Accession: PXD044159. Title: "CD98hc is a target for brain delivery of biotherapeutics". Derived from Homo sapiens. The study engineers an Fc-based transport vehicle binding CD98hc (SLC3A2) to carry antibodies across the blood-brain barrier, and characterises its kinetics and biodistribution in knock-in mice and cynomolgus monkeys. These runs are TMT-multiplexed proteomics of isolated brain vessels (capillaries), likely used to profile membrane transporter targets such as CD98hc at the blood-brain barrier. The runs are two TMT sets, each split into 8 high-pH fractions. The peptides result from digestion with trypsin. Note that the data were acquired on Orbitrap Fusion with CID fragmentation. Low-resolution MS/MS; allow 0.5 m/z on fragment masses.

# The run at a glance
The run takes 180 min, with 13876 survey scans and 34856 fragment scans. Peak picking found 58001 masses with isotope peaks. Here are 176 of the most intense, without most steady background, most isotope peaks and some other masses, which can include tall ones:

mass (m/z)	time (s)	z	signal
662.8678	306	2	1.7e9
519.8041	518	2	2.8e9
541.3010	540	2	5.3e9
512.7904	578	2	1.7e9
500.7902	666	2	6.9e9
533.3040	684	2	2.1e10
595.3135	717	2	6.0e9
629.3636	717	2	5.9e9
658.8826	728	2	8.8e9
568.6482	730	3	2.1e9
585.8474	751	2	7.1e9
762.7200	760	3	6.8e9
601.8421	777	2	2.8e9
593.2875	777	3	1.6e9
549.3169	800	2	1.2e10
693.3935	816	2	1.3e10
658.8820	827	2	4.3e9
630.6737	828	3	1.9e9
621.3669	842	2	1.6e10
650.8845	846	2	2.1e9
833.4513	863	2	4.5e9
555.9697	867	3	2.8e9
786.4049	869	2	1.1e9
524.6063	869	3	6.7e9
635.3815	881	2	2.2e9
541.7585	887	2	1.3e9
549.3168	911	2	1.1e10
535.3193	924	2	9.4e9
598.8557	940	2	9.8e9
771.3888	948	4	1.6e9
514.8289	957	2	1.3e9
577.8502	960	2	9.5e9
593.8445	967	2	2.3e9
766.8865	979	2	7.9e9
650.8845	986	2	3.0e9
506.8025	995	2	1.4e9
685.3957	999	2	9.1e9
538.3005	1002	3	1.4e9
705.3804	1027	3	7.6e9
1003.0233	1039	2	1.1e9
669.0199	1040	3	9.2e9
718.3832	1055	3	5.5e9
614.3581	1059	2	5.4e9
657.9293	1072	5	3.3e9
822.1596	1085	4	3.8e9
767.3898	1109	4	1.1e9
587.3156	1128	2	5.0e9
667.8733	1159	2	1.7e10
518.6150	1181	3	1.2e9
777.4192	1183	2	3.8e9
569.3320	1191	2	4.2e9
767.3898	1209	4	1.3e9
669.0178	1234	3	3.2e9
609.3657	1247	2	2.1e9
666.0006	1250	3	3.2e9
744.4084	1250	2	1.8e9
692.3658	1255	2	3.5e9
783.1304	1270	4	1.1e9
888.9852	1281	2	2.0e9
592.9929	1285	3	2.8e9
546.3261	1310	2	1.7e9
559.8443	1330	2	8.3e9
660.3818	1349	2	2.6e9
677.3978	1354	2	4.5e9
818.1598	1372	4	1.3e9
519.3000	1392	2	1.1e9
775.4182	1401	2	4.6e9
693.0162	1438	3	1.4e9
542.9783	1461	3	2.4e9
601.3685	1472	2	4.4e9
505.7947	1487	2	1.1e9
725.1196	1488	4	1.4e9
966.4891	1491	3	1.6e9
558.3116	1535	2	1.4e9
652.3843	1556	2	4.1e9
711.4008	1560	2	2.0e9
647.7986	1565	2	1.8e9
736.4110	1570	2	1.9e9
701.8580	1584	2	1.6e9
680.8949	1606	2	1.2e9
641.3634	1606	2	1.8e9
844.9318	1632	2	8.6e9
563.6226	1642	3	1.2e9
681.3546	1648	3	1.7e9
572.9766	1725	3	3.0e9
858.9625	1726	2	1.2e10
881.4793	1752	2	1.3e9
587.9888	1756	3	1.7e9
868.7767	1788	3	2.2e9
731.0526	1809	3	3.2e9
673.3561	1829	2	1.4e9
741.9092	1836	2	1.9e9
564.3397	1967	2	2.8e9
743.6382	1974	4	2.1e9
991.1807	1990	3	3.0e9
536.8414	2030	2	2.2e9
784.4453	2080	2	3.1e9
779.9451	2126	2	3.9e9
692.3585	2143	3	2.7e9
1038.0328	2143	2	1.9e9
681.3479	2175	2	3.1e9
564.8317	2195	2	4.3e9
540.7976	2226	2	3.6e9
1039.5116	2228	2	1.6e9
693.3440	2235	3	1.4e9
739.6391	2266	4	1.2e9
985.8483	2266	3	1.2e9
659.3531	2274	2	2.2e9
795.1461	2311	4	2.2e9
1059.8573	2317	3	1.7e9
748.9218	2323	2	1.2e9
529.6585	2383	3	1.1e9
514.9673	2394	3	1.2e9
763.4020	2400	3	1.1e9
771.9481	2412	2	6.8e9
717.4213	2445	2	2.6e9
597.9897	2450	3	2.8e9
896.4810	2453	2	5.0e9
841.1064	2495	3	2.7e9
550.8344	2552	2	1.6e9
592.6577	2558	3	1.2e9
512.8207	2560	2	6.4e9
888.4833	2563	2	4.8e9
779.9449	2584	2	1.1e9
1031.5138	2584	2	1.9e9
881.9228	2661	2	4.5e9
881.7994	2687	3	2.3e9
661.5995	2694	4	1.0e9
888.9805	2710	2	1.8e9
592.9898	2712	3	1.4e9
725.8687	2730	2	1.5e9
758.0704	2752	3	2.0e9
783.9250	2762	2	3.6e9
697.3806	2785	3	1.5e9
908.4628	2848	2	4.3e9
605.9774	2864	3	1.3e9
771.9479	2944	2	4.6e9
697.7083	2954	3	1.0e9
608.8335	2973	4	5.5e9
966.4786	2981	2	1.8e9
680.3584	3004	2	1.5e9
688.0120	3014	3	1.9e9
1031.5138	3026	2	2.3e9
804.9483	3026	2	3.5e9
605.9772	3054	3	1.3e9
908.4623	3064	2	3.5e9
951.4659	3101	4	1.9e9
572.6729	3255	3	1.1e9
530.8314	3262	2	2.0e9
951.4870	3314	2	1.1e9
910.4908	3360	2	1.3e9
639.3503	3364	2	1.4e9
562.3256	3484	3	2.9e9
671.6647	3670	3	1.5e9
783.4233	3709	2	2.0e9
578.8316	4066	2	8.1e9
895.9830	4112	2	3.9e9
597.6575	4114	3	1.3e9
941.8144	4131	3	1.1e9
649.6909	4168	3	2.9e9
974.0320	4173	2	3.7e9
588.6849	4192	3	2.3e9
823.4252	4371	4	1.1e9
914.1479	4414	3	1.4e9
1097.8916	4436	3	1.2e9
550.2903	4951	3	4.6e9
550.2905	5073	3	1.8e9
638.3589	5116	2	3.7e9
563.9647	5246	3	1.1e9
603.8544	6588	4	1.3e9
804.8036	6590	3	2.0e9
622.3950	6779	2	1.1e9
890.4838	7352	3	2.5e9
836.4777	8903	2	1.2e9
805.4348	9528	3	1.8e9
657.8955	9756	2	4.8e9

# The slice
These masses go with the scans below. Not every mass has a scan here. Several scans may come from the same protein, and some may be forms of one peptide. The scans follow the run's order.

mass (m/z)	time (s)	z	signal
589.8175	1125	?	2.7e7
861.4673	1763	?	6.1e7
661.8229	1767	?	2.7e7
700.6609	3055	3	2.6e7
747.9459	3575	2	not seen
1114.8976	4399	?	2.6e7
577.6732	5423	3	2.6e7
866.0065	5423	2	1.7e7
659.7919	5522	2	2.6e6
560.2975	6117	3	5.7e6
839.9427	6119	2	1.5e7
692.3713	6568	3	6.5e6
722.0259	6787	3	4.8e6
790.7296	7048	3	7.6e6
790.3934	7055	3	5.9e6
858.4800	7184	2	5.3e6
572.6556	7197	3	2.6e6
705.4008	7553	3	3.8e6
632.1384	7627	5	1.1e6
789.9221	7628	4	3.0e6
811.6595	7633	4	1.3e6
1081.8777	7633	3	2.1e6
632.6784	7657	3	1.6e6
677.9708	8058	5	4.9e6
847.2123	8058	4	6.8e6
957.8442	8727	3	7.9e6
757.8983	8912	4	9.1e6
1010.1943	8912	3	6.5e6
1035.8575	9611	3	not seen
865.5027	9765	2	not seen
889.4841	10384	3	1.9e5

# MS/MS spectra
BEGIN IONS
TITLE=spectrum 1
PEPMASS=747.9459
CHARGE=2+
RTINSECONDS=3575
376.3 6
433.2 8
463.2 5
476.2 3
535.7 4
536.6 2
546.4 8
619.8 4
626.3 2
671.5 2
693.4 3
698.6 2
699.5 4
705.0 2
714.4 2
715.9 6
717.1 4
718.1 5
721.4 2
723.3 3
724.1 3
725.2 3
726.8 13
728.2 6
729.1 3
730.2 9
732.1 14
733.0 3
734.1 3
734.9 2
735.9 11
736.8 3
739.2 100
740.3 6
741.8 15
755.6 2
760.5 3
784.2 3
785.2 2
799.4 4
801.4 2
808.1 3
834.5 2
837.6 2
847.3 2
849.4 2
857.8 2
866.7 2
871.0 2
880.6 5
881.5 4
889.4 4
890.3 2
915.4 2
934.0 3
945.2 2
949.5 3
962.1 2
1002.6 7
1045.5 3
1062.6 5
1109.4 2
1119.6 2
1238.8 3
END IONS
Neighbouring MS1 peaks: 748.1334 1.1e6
Candidate: QQHVIETLIGK[TMT6plex], firm, 99%
Peak labels: 433.2 is y_2; 476.2 is b_4-NH3; 546.4 is y_3; 739.2 is prec-H2O++; 760.5 is y_5; 889.4 is y_6; 890.3 is y_6 iso1; 949.5 is b_8; 1002.6 is y_7; 1045.5 is b_9-NH3; 1062.6 is b_9; 1119.6 is b_10; 1238.8 is y_9

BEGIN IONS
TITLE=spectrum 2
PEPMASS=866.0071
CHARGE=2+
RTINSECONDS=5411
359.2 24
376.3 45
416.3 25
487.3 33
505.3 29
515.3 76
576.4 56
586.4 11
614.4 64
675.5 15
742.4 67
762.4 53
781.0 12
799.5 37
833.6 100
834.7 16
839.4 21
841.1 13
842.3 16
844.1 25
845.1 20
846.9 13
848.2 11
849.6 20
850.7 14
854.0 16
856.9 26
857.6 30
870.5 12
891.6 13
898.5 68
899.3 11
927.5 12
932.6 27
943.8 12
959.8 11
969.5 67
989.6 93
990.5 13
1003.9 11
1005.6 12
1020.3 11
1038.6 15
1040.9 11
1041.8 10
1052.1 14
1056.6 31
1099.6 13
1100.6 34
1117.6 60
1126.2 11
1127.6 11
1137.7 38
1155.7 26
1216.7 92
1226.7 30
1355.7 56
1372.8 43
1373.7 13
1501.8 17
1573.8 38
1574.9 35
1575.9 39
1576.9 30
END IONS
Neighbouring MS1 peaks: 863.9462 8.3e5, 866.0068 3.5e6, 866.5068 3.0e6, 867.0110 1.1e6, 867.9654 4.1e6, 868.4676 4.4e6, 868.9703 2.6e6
Candidate: [TMT6plex]-EGVVQGVASVAEK[TMT6plex], firm, 99%
Peak labels: 359.2 is b_1; 376.3 is y_1; 416.3 is b_2; 487.3 is a_3; 505.3 is y_2; 515.3 is b_3; 576.4 is y_3; 586.4 is a_4; 614.4 is b_4; 675.5 is y_4; 742.4 is b_5; 762.4 is y_5; 799.5 is b_6; 833.6 is y_6; 834.7 is y_6 iso1; 856.9 is prec-H2O++; 870.5 is a_7; 898.5 is b_7; 899.3 is b_7 iso1; 932.6 is y_7; 969.5 is b_8; 989.6 is y_8; 990.5 is y_8 iso1; 1038.6 is b_9-H2O; 1056.6 is b_9; 1099.6 is y_9-H2O; 1100.6 is y_9-NH3; 1117.6 is y_9; 1127.6 is a_10; 1137.7 is b_10-H2O; 1155.7 is b_10; 1216.7 is y_10; 1226.7 is b_11; 1355.7 is b_12; 1372.8 is y_12; 1373.7 is y_12 iso1

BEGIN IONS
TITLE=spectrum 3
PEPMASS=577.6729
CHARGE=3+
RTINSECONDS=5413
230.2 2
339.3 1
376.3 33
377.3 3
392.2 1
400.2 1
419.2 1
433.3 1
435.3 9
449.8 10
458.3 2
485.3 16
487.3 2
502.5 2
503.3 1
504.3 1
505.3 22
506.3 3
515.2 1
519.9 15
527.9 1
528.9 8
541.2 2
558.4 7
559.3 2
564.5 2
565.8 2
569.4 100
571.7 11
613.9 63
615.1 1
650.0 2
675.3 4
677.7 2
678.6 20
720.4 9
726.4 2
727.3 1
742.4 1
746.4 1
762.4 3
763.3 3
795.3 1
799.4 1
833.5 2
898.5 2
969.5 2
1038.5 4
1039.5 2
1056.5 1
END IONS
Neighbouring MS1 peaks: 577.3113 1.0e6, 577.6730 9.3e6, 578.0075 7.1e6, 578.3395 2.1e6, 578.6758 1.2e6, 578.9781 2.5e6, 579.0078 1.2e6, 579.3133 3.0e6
The same neutral mass as scan 2, at another charge and at about the same time. Recurring here: that scan's y_1, y_2, y_4 and y_5.
Candidate: [TMT6plex]-EGVVQGVASVAEK[TMT6plex], firm, 99%
Peak labels: 376.3 is y_1; 377.3 is y_1 iso1; 449.8 is b_7++; 485.3 is b_8++; 505.3 is y_2; 506.3 is y_2 iso1; 519.9 is b_9-H2O++; 528.9 is b_9++; 558.4 is y_3-H2O; 559.3 is y_3-H2O iso1; 569.4 is b_10-H2O++; 571.7 is prec-H2O+++; 613.9 is b_11++; 675.3 is y_4; 678.6 is b_12++ or y_12-NH3++; 762.4 is y_5; 1038.5 is b_9-H2O; 1039.5 is b_9-H2O iso1

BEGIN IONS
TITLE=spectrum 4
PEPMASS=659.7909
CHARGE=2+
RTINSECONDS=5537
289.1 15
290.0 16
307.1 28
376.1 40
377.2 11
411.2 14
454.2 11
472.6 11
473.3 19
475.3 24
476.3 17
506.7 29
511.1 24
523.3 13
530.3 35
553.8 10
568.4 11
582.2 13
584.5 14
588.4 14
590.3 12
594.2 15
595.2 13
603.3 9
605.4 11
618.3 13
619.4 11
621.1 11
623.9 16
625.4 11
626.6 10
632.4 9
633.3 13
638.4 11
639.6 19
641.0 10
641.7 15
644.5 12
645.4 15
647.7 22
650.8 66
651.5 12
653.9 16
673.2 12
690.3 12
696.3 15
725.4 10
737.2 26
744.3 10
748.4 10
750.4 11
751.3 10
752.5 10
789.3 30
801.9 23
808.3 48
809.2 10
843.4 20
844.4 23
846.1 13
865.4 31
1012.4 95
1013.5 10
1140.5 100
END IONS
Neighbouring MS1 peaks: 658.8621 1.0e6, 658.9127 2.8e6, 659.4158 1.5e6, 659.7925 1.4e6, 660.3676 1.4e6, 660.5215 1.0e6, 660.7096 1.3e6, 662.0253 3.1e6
Candidate: [TMT6plex]-AC[Carbamidomethyl]EFAGFQC[Carbamidomethyl], firm, 99%
Peak labels: 289.1 is y_2-H2O; 290.0 is y_2-NH3; 307.1 is y_2; 454.2 is y_3; 511.1 is y_4; 582.2 is y_5; 590.3 is b_3; 650.8 is prec-H2O++; 737.2 is b_4; 808.3 is b_5; 809.2 is b_5 iso1; 865.4 is b_6; 1012.4 is b_7; 1013.5 is b_7 iso1; 1140.5 is b_8

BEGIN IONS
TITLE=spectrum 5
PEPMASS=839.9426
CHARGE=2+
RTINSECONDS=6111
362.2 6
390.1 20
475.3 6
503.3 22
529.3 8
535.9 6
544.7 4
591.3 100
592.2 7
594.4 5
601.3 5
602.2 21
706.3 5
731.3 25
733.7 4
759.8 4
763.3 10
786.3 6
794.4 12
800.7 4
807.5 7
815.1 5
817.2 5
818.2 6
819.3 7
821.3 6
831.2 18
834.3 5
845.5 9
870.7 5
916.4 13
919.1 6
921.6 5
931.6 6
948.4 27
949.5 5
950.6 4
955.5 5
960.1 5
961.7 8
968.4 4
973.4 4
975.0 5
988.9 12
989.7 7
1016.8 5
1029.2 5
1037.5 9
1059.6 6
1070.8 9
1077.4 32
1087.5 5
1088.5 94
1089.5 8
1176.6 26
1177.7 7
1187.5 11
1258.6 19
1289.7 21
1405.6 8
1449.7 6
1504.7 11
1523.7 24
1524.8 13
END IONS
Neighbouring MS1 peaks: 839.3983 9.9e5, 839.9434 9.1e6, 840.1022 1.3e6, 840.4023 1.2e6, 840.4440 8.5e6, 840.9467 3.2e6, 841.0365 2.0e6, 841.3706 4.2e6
Candidate: [TMT6plex]-C[Carbamidomethyl]LVENAGDVAFVR, firm, 99%
Peak labels: 362.2 is a_1; 390.1 is b_1; 503.3 is b_2; 591.3 is y_5; 592.2 is y_5 iso1; 602.2 is b_3; 706.3 is y_6; 731.3 is b_4; 763.3 is y_7; 831.2 is prec-H2O++; 834.3 is y_8; 845.5 is b_5; 916.4 is b_6; 948.4 is y_9; 949.5 is y_9 iso1; 955.5 is b_7-H2O; 973.4 is b_7; 1059.6 is y_10-H2O; 1077.4 is y_10; 1088.5 is b_8; 1089.5 is b_8 iso1; 1176.6 is y_11; 1177.7 is y_11 iso1; 1187.5 is b_9; 1258.6 is b_10; 1289.7 is y_12; 1405.6 is b_11; 1504.7 is b_12

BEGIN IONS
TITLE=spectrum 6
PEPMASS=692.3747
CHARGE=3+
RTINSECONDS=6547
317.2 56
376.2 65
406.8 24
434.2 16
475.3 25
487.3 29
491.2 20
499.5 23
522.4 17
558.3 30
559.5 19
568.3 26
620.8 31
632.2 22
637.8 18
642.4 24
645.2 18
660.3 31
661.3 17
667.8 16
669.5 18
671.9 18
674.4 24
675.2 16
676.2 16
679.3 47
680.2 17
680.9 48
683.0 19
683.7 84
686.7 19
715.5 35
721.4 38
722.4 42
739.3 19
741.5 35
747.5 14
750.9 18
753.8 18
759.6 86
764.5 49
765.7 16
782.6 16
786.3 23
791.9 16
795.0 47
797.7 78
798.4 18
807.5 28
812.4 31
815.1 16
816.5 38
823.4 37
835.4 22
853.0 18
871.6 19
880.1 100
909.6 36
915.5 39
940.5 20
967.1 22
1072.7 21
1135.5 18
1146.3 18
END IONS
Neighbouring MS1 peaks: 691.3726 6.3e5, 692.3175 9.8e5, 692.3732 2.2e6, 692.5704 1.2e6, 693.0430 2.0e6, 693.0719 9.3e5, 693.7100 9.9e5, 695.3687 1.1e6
Candidate: [TMT6plex]-LLGEVAQGNENYAGIAAR, firm, 99%
Peak labels: 317.2 is y_3; 487.3 is y_5; 558.3 is y_6; 568.3 is y_11++; 620.8 is b_10++; 632.2 is y_12++; 642.4 is b_4; 667.8 is y_13++; 686.7 is prec-H2O+++; 721.4 is y_7; 741.5 is b_5; 759.6 is b_12++; 795.0 is b_13++; 812.4 is b_6; 823.4 is b_14++; 835.4 is y_8; 880.1 is b_15++; 915.5 is b_16++; 940.5 is b_7; 1135.5 is y_11

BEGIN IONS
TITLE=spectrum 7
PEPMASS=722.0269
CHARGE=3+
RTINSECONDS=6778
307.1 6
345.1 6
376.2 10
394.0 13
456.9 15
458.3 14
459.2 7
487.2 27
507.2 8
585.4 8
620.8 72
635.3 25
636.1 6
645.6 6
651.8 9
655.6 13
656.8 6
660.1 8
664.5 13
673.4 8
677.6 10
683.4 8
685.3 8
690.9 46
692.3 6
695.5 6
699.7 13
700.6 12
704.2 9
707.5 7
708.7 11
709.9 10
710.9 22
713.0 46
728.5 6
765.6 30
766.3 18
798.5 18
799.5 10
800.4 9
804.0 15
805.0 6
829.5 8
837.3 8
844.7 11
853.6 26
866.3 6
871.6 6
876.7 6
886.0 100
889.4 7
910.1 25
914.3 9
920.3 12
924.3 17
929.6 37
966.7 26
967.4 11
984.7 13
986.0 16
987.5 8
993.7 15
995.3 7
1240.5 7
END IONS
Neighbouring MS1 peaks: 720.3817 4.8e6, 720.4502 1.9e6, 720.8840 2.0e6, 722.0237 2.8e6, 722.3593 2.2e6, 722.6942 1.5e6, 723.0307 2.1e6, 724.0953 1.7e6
Candidate: [TMT6plex]-ASVPTIQDQASAMQLSQC[Carbamidomethyl], good, 90%
Peak labels: 307.1 is y_2; 394.0 is y_3; 487.2 is b_3; 507.2 is y_4; 585.4 is b_9++; 620.8 is b_10++; 635.3 is y_5; 636.1 is y_5 iso1; 664.5 is b_11++; 685.3 is b_5; 690.9 is b_12-H2O++; 699.7 is b_12++; 765.6 is b_13++; 766.3 is y_6; 798.5 is b_6; 799.5 is b_6 iso1; 829.5 is b_14++; 837.3 is y_7; 886.0 is b_15++; 924.3 is y_8; 929.6 is b_16++; 993.7 is b_17++; 995.3 is y_9; 1240.5 is b_10

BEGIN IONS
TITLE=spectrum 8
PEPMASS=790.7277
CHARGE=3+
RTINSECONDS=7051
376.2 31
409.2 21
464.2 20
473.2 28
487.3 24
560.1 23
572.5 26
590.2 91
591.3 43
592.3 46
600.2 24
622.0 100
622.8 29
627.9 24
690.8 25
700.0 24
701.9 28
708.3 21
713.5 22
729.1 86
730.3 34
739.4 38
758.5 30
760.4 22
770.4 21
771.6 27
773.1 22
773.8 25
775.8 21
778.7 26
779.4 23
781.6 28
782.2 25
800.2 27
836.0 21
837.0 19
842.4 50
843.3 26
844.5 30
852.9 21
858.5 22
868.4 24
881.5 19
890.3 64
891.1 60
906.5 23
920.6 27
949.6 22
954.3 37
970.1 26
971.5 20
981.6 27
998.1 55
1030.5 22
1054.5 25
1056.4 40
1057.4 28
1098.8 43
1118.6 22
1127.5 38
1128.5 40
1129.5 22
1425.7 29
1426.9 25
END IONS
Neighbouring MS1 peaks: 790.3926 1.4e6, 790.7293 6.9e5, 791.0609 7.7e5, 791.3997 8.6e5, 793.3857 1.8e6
Candidate: [TMT6plex]-NMDPLN[Deamidated]DNVATLLHQSSDR, fair, 70%; else [TMT6plex]-N[Deamidated]MDPLNDNVATLLHQSSDR, speculative, 10%; else [TMT6plex]-NMDPLNDN[Deamidated]VATLLHQSSDR, speculative, 10%
The fragments leave the site open.
Peak labels for the leading candidate: 464.2 is y_4; 590.2 is b_3; 591.3 is b_3 iso1; 592.3 is y_5; 622.0 is b_9++; 708.3 is b_11++; 729.1 is y_6; 730.3 is y_6 iso1; 782.2 is b_5-H2O; 800.2 is b_5; 842.4 is y_7; 843.3 is y_7 iso1; 890.3 is b_14++; 954.3 is b_15++; 1030.5 is b_7; 1056.4 is y_9; 1057.4 is y_9 iso1; 1098.8 is b_18++; 1127.5 is y_10

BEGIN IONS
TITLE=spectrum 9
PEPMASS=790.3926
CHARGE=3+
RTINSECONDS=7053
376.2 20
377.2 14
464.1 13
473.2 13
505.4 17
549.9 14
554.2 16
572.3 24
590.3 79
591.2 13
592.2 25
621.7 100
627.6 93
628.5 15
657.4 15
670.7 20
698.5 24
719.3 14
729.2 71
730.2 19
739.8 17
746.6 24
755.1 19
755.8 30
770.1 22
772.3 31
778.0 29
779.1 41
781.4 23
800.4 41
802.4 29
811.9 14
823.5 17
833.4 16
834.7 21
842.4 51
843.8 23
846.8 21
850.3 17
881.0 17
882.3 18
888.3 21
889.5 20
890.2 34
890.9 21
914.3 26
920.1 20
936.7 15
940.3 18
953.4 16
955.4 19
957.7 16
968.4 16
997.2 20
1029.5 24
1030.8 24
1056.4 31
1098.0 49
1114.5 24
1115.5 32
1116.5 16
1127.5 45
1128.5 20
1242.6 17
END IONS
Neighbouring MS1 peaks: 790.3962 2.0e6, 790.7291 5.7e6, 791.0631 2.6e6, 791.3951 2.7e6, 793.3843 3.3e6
Candidate: [TMT6plex]-NMDPLNDNVATLLHQSSDR, firm, 99%
Peak labels: 377.2 is y_3; 464.1 is y_4; 572.3 is b_3-H2O or b_8++; 590.3 is b_3; 591.2 is b_3 iso1; 592.2 is y_5; 621.7 is b_9++; 657.4 is b_10++; 670.7 is y_12++; 729.2 is y_6; 730.2 is y_6 iso1; 800.4 is b_5; 811.9 is b_13-H2O++; 842.4 is y_7; 890.2 is y_16++; 914.3 is b_6; 953.4 is b_15++; 955.4 is y_8; 997.2 is b_16++; 1029.5 is b_7; 1056.4 is y_9; 1098.0 is b_18++; 1115.5 is a_8; 1127.5 is y_10; 1128.5 is y_10 iso1; 1242.6 is b_9

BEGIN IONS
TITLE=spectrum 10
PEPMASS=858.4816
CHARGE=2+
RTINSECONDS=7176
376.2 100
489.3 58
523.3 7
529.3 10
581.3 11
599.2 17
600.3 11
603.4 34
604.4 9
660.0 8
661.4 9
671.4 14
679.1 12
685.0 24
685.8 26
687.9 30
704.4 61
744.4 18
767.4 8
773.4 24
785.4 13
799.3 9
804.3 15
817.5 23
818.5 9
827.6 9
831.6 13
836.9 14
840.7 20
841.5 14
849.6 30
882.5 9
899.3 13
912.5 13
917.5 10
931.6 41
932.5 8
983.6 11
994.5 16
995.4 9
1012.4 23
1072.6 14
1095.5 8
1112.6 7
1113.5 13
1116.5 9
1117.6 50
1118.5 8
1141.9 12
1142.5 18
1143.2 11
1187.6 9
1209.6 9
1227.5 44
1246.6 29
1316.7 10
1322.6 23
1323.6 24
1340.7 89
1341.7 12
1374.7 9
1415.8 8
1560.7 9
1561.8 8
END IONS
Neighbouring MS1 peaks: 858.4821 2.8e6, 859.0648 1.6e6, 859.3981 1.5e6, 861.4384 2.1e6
Candidate: EVIQEWNLTNIK[TMT6plex], firm, 99%
Peak labels: 376.2 is y_1; 489.3 is y_2; 581.3 is b_5-H2O; 599.2 is b_5; 603.4 is y_3; 604.4 is y_3 iso1; 687.9 is y_9++; 704.4 is y_4; 744.4 is y_10++; 767.4 is b_6-H2O; 785.4 is b_6; 817.5 is y_5; 818.5 is y_5 iso1; 849.6 is prec-H2O++; 899.3 is b_7; 931.6 is y_6; 932.5 is y_6 iso1; 994.5 is b_8-H2O; 1012.4 is b_8; 1095.5 is b_9-H2O; 1113.5 is b_9; 1117.6 is y_7; 1118.5 is y_7 iso1; 1209.6 is b_10-H2O; 1227.5 is b_10; 1246.6 is y_8; 1322.6 is b_11-H2O; 1323.6 is b_11-NH3; 1340.7 is b_11; 1341.7 is b_11 iso1; 1374.7 is y_9

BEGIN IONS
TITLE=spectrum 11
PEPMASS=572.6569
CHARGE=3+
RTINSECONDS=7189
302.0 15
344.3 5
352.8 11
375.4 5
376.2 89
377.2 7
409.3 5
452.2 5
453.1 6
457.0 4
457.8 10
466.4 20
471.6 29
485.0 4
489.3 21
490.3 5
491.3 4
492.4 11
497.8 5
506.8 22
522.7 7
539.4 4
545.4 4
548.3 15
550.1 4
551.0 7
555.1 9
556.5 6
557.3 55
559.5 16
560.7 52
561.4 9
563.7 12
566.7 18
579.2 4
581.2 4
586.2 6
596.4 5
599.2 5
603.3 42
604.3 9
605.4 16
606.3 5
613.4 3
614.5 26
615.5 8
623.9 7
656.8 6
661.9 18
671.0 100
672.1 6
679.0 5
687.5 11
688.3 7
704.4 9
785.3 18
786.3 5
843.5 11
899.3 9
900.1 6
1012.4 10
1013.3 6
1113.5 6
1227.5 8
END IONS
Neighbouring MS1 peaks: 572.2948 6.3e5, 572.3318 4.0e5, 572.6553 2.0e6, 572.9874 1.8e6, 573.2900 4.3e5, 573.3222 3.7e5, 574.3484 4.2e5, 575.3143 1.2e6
Same neutral mass as scan 10, in a different charge state and at about the same time. Shared peaks include scan 10's b_7, b_8, b_9, b_10, y_1, y_2, y_3 and y_4.
Candidate: EVIQEWNLTNIK[TMT6plex], firm, 99%
Peak labels: 352.8 is y_4++; 376.2 is y_1; 377.2 is y_1 iso1; 409.3 is y_5++; 452.2 is b_4-H2O; 453.1 is b_4-NH3; 466.4 is y_6++; 489.3 is y_2; 490.3 is y_2 iso1; 497.8 is b_8-H2O++; 506.8 is b_8++; 548.3 is b_9-H2O++; 557.3 is b_9++; 559.5 is y_7++; 566.7 is prec-H2O+++; 581.2 is b_5-H2O; 599.2 is b_5; 603.3 is y_3; 604.3 is y_3 iso1; 605.4 is b_10-H2O++; 614.5 is b_10++; 623.9 is y_8++; 661.9 is b_11-H2O++; 671.0 is b_11++; 704.4 is y_4; 785.3 is b_6; 786.3 is b_6 iso1; 899.3 is b_7; 900.1 is b_7 iso1; 1012.4 is b_8; 1013.3 is b_8 iso1; 1113.5 is b_9; 1227.5 is b_10

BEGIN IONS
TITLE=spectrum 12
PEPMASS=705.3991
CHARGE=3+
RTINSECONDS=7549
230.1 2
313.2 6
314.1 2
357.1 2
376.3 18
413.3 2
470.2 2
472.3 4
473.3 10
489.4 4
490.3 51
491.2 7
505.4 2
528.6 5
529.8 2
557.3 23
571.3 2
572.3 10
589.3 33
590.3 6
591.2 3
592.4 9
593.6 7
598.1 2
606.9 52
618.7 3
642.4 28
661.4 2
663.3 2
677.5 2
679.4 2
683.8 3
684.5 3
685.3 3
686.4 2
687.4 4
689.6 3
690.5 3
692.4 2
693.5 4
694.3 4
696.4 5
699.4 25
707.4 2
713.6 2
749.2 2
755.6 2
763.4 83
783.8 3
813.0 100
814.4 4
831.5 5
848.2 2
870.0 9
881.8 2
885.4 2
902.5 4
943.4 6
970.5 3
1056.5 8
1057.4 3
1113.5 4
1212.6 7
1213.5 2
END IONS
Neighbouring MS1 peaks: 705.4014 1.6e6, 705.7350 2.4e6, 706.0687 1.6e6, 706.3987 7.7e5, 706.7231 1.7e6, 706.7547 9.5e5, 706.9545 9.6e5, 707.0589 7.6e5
Candidate: [TMT6plex]-NENQEVIGVAELVNK[TMT6plex], firm, 99%
Peak labels: 376.3 is y_1; 473.3 is b_2 or y_2-NH3; 490.3 is y_2; 491.2 is y_2 iso1; 557.3 is b_8++; 571.3 is y_3-H2O; 572.3 is y_3-NH3; 589.3 is y_3; 590.3 is y_3 iso1; 606.9 is b_9++; 642.4 is b_10++; 684.5 is y_4-H2O; 699.4 is prec-H2O+++; 763.4 is b_12++; 813.0 is b_13++; 831.5 is y_5; 870.0 is b_14++; 902.5 is y_6; 943.4 is b_6; 1056.5 is b_7; 1057.4 is b_7 iso1; 1113.5 is b_8; 1212.6 is b_9; 1213.5 is b_9 iso1

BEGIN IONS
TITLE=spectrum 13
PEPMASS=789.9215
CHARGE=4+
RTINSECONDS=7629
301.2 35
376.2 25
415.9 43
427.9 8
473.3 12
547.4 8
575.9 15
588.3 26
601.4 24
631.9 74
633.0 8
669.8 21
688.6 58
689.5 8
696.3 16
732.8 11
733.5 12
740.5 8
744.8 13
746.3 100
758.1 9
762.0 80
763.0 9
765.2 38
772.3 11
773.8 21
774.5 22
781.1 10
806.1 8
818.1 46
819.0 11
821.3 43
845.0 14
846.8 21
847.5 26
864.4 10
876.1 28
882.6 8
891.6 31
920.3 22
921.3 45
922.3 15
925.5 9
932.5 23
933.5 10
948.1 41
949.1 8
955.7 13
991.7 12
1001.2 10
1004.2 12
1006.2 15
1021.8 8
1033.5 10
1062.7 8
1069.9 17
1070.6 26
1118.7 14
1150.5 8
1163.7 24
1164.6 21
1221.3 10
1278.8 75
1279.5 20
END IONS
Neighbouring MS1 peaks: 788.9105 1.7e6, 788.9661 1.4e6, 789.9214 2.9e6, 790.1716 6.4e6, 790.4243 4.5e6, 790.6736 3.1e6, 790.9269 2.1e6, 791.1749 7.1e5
Candidate: ERIPEAPAGPPSDFGLFLSDDDPK[TMT6plex]K[TMT6plex], firm, 99%
Peak labels: 376.2 is y_1; 415.9 is y_3++; 473.3 is y_4++; 631.9 is y_7++; 688.6 is y_8++; 696.3 is b_6; 732.8 is b_14++; 733.5 is y_2; 746.3 is y_16+++; 765.2 is y_17+++; 818.1 is b_16++; 821.3 is y_19+++; 845.0 is y_20+++; 864.4 is b_8; 882.6 is b_17-H2O++; 891.6 is b_17++; 920.3 is y_22+++ or y_12++; 948.1 is b_18++; 991.7 is b_19++; 1021.8 is y_14++; 1118.7 is y_16++

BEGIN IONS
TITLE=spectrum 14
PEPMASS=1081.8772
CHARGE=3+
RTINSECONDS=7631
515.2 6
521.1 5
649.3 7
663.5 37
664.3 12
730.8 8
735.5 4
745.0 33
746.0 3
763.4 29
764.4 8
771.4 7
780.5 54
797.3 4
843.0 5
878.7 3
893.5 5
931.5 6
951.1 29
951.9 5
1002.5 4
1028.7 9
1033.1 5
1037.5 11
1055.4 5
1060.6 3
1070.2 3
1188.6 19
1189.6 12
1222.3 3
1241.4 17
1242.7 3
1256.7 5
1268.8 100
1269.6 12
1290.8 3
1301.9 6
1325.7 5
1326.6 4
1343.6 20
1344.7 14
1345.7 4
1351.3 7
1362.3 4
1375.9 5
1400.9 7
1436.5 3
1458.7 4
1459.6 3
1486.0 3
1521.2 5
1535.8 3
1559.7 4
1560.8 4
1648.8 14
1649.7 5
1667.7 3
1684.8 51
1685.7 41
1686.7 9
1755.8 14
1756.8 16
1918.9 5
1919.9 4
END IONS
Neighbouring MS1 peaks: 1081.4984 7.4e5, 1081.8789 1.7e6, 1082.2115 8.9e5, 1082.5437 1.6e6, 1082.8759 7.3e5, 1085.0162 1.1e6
Candidate: [TMT6plex]-TYGLVPAAGEHYAPEDSSNSYYVVAVVR, firm, 99%
Peak labels: 663.5 is b_11++; 745.0 is b_12++; 763.4 is b_5; 764.4 is b_5 iso1; 780.5 is b_13++; 843.0 is y_15++; 893.5 is b_15++; 931.5 is b_7; 951.1 is b_16++; 1002.5 is b_8; 1028.7 is y_18++; 1037.5 is y_9-H2O; 1055.4 is y_9; 1188.6 is b_10; 1189.6 is b_10 iso1; 1241.4 is y_23++; 1256.7 is y_11; 1290.8 is y_24++; 1343.6 is y_12; 1344.7 is y_12 iso1; 1351.3 is b_23++; 1400.9 is b_24++; 1458.7 is y_13; 1459.6 is y_13 iso1; 1559.7 is b_13; 1560.8 is b_13 iso1; 1667.7 is y_15-NH3; 1684.8 is y_15; 1685.7 is y_15 iso1; 1755.8 is y_16; 1756.8 is y_16 iso1; 1918.9 is y_17; 1919.9 is y_17 iso1

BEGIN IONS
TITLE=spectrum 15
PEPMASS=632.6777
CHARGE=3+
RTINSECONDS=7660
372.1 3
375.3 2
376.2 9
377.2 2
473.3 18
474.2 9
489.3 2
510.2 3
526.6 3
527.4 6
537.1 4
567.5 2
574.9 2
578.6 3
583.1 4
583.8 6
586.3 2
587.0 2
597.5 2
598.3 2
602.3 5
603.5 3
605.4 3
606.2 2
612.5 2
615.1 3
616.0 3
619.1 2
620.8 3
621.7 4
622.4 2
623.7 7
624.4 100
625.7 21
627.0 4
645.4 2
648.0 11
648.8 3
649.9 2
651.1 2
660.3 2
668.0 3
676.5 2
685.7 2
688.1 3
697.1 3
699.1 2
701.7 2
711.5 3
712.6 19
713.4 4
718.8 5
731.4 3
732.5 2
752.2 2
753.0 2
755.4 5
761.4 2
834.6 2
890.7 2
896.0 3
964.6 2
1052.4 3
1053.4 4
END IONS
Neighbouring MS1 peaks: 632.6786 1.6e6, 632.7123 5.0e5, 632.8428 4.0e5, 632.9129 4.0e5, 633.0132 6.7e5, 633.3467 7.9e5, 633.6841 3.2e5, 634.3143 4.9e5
Candidate: [TMT6plex]-EC[Carbamidomethyl]SFSLVLEEPK[TMT6plex], good, 90%
Peak labels: 376.2 is y_1; 377.2 is y_1 iso1; 473.3 is y_2; 602.3 is y_3; 648.0 is b_9++; 712.6 is b_10++; 731.4 is y_4; 1052.4 is b_7

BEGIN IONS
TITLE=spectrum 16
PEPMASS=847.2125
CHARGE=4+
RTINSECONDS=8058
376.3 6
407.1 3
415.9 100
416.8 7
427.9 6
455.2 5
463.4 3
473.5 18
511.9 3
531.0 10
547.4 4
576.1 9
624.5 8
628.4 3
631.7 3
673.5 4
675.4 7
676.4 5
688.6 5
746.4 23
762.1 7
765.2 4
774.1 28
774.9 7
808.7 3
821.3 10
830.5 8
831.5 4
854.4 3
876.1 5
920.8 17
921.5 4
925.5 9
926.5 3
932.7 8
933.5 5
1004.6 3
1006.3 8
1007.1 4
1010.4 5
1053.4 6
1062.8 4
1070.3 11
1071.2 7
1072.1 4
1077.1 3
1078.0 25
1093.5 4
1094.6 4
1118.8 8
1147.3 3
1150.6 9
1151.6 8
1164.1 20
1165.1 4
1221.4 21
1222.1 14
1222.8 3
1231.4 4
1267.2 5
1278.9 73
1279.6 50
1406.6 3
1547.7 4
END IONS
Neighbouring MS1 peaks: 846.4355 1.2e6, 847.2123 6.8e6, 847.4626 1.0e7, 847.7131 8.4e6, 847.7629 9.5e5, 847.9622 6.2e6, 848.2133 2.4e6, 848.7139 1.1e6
Against scan 13, the neutral mass is about 229.16 Da heavier. The peaks in common include that scan's y_1, y_3++, y_4++, y_8++, y_16++, y_16+++ and y_19+++. Moved by the same mass, divided by the ion's charge: scan 13's b_6 to 925.5, b_8 to 1093.5, b_16++ to 932.7, b_17++ to 1006.3, b_18++ to 1062.8.
Candidate: [TMT6plex]-ERIPEAPAGPPSDFGLFLSDDDPK[TMT6plex]K[TMT6plex], firm, 99%
Peak labels: 376.3 is y_1; 415.9 is y_3++; 427.9 is b_5++; 463.4 is b_6++; 473.5 is y_4++; 511.9 is b_7++; 531.0 is y_5++; 547.4 is b_8++; 576.1 is b_9++; 624.5 is b_10++; 628.4 is b_3; 688.6 is y_8++; 746.4 is y_16+++; 774.1 is b_13++; 821.3 is y_19+++; 830.5 is y_3; 831.5 is y_3 iso1; 854.4 is b_5; 876.1 is b_15++; 920.8 is y_12++; 925.5 is b_6; 926.5 is b_6 iso1; 932.7 is b_16++; 1006.3 is b_17++; 1062.8 is b_18++; 1070.3 is y_15++; 1093.5 is b_8; 1118.8 is y_16++; 1147.3 is y_17++; 1150.6 is b_9; 1151.6 is b_9 iso1; 1221.4 is b_21++; 1222.1 is y_19-H2O++; 1231.4 is y_19++; 1278.9 is b_22++

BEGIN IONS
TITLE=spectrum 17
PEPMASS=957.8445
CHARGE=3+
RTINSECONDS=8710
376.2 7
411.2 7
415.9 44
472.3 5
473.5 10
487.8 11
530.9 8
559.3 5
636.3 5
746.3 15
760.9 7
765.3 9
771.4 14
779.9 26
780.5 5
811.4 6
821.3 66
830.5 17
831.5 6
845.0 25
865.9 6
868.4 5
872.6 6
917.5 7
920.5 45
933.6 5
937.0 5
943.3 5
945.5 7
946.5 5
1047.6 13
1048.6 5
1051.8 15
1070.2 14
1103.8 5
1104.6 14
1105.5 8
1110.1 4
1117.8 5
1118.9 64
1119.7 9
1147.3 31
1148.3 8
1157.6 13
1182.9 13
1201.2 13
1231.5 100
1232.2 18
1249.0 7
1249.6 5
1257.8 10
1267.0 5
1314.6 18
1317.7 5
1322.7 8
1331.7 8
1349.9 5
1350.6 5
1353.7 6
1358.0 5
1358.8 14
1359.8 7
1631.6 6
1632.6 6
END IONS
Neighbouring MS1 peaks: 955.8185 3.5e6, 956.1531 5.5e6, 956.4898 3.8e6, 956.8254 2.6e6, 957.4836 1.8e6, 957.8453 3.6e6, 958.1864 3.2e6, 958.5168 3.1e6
Compared with scan 13, the neutral mass is about 285.15 Da lighter. Recurring here: scan 13's y_1, y_4++, y_16++, y_16+++, y_17+++, y_19+++ and y_20+++. Moved by the same mass: that scan's b_6 to 411.2 (b_4 here).
Candidate: IPEAPAGPPSDFGLFLSDDDPK[TMT6plex]K[TMT6plex], firm, 99%
Peak labels: 376.2 is y_1; 411.2 is b_4; 415.9 is y_3++ or b_9++; 473.5 is y_4++; 530.9 is y_5++; 636.3 is b_7; 746.3 is y_16+++; 765.3 is y_17+++; 821.3 is y_19+++; 830.5 is y_3 or b_9; 845.0 is y_20+++; 917.5 is b_10; 920.5 is y_12++; 945.5 is y_4; 1070.2 is y_15++ or b_21++; 1118.9 is y_16++; 1147.3 is y_17++; 1157.6 is y_6-H2O; 1182.9 is y_18++; 1231.5 is y_19++; 1249.0 is b_22++; 1257.8 is y_20-H2O++; 1267.0 is y_20++; 1322.7 is y_21-NH3++ or y_21-H2O++; 1349.9 is b_14; 1358.8 is y_8-NH3; 1359.8 is y_8-NH3 iso1

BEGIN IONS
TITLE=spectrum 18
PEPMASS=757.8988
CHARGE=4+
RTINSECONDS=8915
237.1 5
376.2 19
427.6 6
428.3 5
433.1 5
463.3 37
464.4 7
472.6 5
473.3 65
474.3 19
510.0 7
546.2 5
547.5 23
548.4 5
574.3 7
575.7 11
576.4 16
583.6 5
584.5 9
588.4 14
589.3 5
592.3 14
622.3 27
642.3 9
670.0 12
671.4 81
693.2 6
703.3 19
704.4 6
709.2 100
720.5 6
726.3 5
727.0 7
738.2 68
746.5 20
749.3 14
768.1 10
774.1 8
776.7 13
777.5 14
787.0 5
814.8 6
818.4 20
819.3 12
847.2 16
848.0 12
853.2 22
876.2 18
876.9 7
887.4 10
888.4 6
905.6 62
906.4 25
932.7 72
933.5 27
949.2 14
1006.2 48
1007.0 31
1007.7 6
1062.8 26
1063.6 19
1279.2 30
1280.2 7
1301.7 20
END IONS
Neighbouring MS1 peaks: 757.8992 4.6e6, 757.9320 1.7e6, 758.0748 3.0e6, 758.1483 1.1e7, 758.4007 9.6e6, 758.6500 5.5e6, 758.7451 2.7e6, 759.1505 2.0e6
Compared with scan 16, this peptide measures about 357.25 Da lighter. Recurring here: scan 16's b_8++, b_9++, b_13++, b_15++, b_16++, b_17++, b_18++ and y_1. Shifted by that mass, divided by the ion's charge: scan 16's y_3 to 473.3 (y_2 here), y_3++ to 237.1 (y_2++ here), y_8++ to 510.0 (y_7++ here).
Candidate: [TMT6plex]-ERIPEAPAGPPSDFGLFLSDDDPK[TMT6plex], firm, 99%
Peak labels: 237.1 is y_2++; 376.2 is y_1; 463.3 is b_6++; 473.3 is y_2; 474.3 is y_2 iso1; 510.0 is y_7++; 547.5 is b_8++; 575.7 is b_9++; 588.4 is y_3; 589.3 is y_3 iso1; 703.3 is y_4; 704.4 is y_4 iso1; 774.1 is b_13++; 818.4 is y_5; 819.3 is y_5 iso1; 876.2 is b_15++; 887.4 is y_6-H2O; 905.6 is y_6; 906.4 is y_6 iso1; 932.7 is b_16++; 1006.2 is b_17++; 1062.8 is b_18++

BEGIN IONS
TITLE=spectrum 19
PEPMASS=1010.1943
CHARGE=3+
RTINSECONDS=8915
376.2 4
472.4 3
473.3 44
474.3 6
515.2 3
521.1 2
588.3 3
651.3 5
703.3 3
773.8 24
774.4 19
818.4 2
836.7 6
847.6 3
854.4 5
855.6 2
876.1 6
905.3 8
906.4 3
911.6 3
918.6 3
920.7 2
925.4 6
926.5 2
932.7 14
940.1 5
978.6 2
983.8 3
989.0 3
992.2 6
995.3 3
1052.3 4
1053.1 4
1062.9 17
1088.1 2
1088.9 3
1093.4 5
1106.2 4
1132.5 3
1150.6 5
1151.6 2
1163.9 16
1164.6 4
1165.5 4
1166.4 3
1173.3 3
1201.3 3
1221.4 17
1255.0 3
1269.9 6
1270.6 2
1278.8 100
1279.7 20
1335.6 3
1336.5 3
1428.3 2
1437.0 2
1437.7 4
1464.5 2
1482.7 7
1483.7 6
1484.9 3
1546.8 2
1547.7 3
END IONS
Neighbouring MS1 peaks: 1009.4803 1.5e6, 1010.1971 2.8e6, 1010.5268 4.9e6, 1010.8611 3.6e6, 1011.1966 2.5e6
Same neutral mass as scan 18, at another charge and at about the same time. The peaks in common include that scan's b_16++, b_18++, y_1, y_2, y_3, y_4, y_5 and y_6.
Candidate: [TMT6plex]-ERIPEAPAGPPSDFGLFLSDDDPK[TMT6plex], firm, 99%
Peak labels: 376.2 is y_1; 473.3 is y_2; 474.3 is y_2 iso1; 515.2 is b_2; 588.3 is y_3; 703.3 is y_4; 773.8 is b_13++; 818.4 is y_5; 854.4 is b_5; 876.1 is b_15++; 905.3 is y_6; 906.4 is y_6 iso1; 932.7 is b_16++; 940.1 is y_15++; 1062.9 is b_18++; 1088.1 is y_19++; 1106.2 is b_19++; 1150.6 is b_9; 1151.6 is b_9 iso1; 1163.9 is b_20++; 1221.4 is b_21++; 1278.8 is b_22++; 1482.7 is y_11; 1483.7 is y_11 iso1; 1546.8 is b_13

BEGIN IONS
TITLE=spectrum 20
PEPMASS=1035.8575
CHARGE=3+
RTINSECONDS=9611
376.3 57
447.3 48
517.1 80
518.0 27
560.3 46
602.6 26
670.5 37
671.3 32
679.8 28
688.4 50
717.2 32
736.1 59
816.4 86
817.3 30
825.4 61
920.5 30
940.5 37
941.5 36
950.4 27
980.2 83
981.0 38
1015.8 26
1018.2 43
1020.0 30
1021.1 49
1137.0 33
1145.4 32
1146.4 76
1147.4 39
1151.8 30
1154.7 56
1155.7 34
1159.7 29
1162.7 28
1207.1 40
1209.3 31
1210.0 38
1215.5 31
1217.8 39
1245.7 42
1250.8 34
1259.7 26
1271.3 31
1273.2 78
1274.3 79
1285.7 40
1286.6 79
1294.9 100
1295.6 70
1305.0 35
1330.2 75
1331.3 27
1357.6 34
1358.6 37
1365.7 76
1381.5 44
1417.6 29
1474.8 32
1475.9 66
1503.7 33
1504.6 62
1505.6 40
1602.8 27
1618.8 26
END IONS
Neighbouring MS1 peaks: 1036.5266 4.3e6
Candidate: [TMT6plex]-DGDVTVTN[Deamidated]DGATILSMMDVDHQIAK[TMT6plex], fair, 80%
Peak labels: 376.3 is y_1; 447.3 is y_2; 517.1 is b_3; 518.0 is b_3 iso1; 560.3 is y_3; 679.8 is b_12-H2O++; 688.4 is y_4; 717.2 is b_5; 816.4 is b_6; 817.3 is b_6 iso1; 825.4 is y_5; 940.5 is y_6; 980.2 is y_16++; 1145.4 is y_19++; 1154.7 is y_8; 1155.7 is y_8 iso1; 1210.0 is b_21++; 1245.7 is y_21++; 1285.7 is y_9; 1294.9 is y_22++; 1330.2 is b_23++; 1365.7 is b_24++; 1381.5 is y_24++; 1503.7 is y_11; 1602.8 is b_14

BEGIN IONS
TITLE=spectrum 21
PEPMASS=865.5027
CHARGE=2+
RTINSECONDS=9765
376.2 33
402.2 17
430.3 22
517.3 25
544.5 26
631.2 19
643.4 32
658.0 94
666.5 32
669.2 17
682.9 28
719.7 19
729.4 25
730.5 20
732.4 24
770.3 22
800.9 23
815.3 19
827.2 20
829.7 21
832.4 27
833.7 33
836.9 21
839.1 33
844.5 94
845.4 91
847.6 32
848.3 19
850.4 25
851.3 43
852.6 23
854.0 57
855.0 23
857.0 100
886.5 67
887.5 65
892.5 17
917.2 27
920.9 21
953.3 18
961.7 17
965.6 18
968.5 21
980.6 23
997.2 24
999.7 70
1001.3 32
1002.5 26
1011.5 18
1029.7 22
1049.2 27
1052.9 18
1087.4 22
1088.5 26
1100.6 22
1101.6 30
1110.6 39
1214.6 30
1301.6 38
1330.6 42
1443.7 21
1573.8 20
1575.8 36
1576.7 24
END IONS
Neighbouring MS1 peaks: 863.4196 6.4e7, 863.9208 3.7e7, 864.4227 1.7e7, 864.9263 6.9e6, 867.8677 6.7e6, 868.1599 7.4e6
Candidate: [TMT6plex]-SLSLVDNEIELLR, firm, 98%
Peak labels: 402.2 is a_2; 430.3 is b_2; 517.3 is b_3; 643.4 is y_5; 729.4 is b_5; 844.5 is b_6; 886.5 is y_7; 1001.3 is y_8; 1087.4 is b_8; 1100.6 is y_9

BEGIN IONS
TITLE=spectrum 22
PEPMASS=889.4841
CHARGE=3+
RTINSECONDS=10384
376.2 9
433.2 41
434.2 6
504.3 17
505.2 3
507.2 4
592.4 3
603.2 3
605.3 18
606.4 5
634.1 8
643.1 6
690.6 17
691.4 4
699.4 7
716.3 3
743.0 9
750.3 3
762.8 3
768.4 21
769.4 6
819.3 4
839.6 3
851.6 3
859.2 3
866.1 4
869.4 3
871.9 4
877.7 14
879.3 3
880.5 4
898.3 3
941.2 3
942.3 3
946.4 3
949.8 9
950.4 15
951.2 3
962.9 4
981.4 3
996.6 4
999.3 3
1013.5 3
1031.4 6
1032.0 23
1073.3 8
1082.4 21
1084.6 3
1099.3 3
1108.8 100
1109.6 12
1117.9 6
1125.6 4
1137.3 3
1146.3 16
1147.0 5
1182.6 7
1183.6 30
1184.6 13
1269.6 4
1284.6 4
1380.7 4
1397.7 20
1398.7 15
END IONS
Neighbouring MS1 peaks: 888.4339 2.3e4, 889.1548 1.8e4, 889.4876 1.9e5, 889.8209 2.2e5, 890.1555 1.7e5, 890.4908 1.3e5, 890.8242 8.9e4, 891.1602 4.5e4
Candidate: [TMT6plex]-IQAEQVDAVTLSGEDIYTAGK[TMT6plex], firm, 99%
Peak labels: 376.2 is y_1; 433.2 is y_2; 434.2 is y_2 iso1; 504.3 is y_3; 505.2 is y_3 iso1; 605.3 is y_4; 606.4 is y_4 iso1; 634.1 is b_10-H2O++; 690.6 is b_11-H2O++; 699.4 is b_11++; 743.0 is b_12++; 750.3 is y_5-H2O; 768.4 is y_5; 769.4 is y_5 iso1; 880.5 is b_6-H2O; 950.4 is b_16++; 996.6 is y_7; 1013.5 is b_7; 1032.0 is b_17++; 1082.4 is b_18++; 1084.6 is b_8; 1108.8 is b_19-H2O++; 1125.6 is y_8; 1146.3 is b_20++; 1182.6 is y_9; 1183.6 is b_9; 1184.6 is b_9 iso1; 1269.6 is y_10; 1284.6 is b_10; 1380.7 is b_11-NH3; 1397.7 is b_11; 1398.7 is b_11 iso1

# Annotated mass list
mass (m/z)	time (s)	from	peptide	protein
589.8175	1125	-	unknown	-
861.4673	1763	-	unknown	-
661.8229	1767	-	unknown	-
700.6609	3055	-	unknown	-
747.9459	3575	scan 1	QQHVIETLIGK[TMT6plex]	CCT5
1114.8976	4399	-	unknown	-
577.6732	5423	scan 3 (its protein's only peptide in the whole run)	[TMT6plex]-EGVVQGVASVAEK[TMT6plex]	SNCB (rests on one peptide)
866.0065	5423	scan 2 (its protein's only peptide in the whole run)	[TMT6plex]-EGVVQGVASVAEK[TMT6plex]	SNCB (rests on one peptide)
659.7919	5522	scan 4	[TMT6plex]-AC[Carbamidomethyl]EFAGFQC[Carbamidomethyl]	TLN1
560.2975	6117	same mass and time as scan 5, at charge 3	[TMT6plex]-C[Carbamidomethyl]LVENAGDVAFVR	MELTF
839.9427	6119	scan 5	[TMT6plex]-C[Carbamidomethyl]LVENAGDVAFVR	MELTF
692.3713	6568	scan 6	[TMT6plex]-LLGEVAQGNENYAGIAAR	TLN1
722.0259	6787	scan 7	[TMT6plex]-ASVPTIQDQASAMQLSQC[Carbamidomethyl]	TLN1
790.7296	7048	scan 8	[TMT6plex]-NMDPLN[Deamidated]DNVATLLHQSSDR (site uncertain)	MYH10
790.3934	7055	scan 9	[TMT6plex]-NMDPLNDNVATLLHQSSDR	MYH10
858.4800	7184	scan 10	EVIQEWNLTNIK[TMT6plex]	TLN1
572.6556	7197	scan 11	EVIQEWNLTNIK[TMT6plex]	TLN1
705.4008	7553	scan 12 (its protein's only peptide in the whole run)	[TMT6plex]-NENQEVIGVAELVNK[TMT6plex]	PDE2A (rests on one peptide)
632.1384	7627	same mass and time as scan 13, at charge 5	ERIPEAPAGPPSDFGLFLSDDDPK[TMT6plex]K[TMT6plex]	TLN1
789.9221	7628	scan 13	ERIPEAPAGPPSDFGLFLSDDDPK[TMT6plex]K[TMT6plex]	TLN1
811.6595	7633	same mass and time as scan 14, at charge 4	[TMT6plex]-TYGLVPAAGEHYAPEDSSNSYYVVAVVR	MELTF
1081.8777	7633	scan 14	[TMT6plex]-TYGLVPAAGEHYAPEDSSNSYYVVAVVR	MELTF
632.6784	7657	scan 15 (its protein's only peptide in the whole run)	[TMT6plex]-EC[Carbamidomethyl]SFSLVLEEPK[TMT6plex]	SLC8A1 (or a close relative) (rests on one peptide)
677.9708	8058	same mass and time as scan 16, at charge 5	[TMT6plex]-ERIPEAPAGPPSDFGLFLSDDDPK[TMT6plex]K[TMT6plex]	TLN1
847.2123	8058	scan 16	[TMT6plex]-ERIPEAPAGPPSDFGLFLSDDDPK[TMT6plex]K[TMT6plex]	TLN1
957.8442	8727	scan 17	IPEAPAGPPSDFGLFLSDDDPK[TMT6plex]K[TMT6plex]	TLN1
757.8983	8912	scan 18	[TMT6plex]-ERIPEAPAGPPSDFGLFLSDDDPK[TMT6plex]	TLN1
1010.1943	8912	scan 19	[TMT6plex]-ERIPEAPAGPPSDFGLFLSDDDPK[TMT6plex]	TLN1
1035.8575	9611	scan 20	[TMT6plex]-DGDVTVTN[Deamidated]DGATILSMMDVDHQIAK[TMT6plex] (uncertain)	CCT5, if the peptide is right
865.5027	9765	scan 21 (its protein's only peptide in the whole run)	[TMT6plex]-SLSLVDNEIELLR	LRRC32 (rests on one peptide)
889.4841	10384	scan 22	[TMT6plex]-IQAEQVDAVTLSGEDIYTAGK[TMT6plex]	MELTF

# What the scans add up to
- Scans 4, 6, 7, 10, 11, 13, 16, 17, 18 and 19: 7 peptides of Talin-1 (TLN1, Q9Y490). These scans cover residues 34-58, 235-243, 346-357, 1006-1023 and 1105-1122 of its 2541 residues.
- Scans 5, 14 and 22: 3 peptides of Melanotransferrin (MELTF, P08582). These scans cover residues 410-458 and 562-574 of its 738 residues.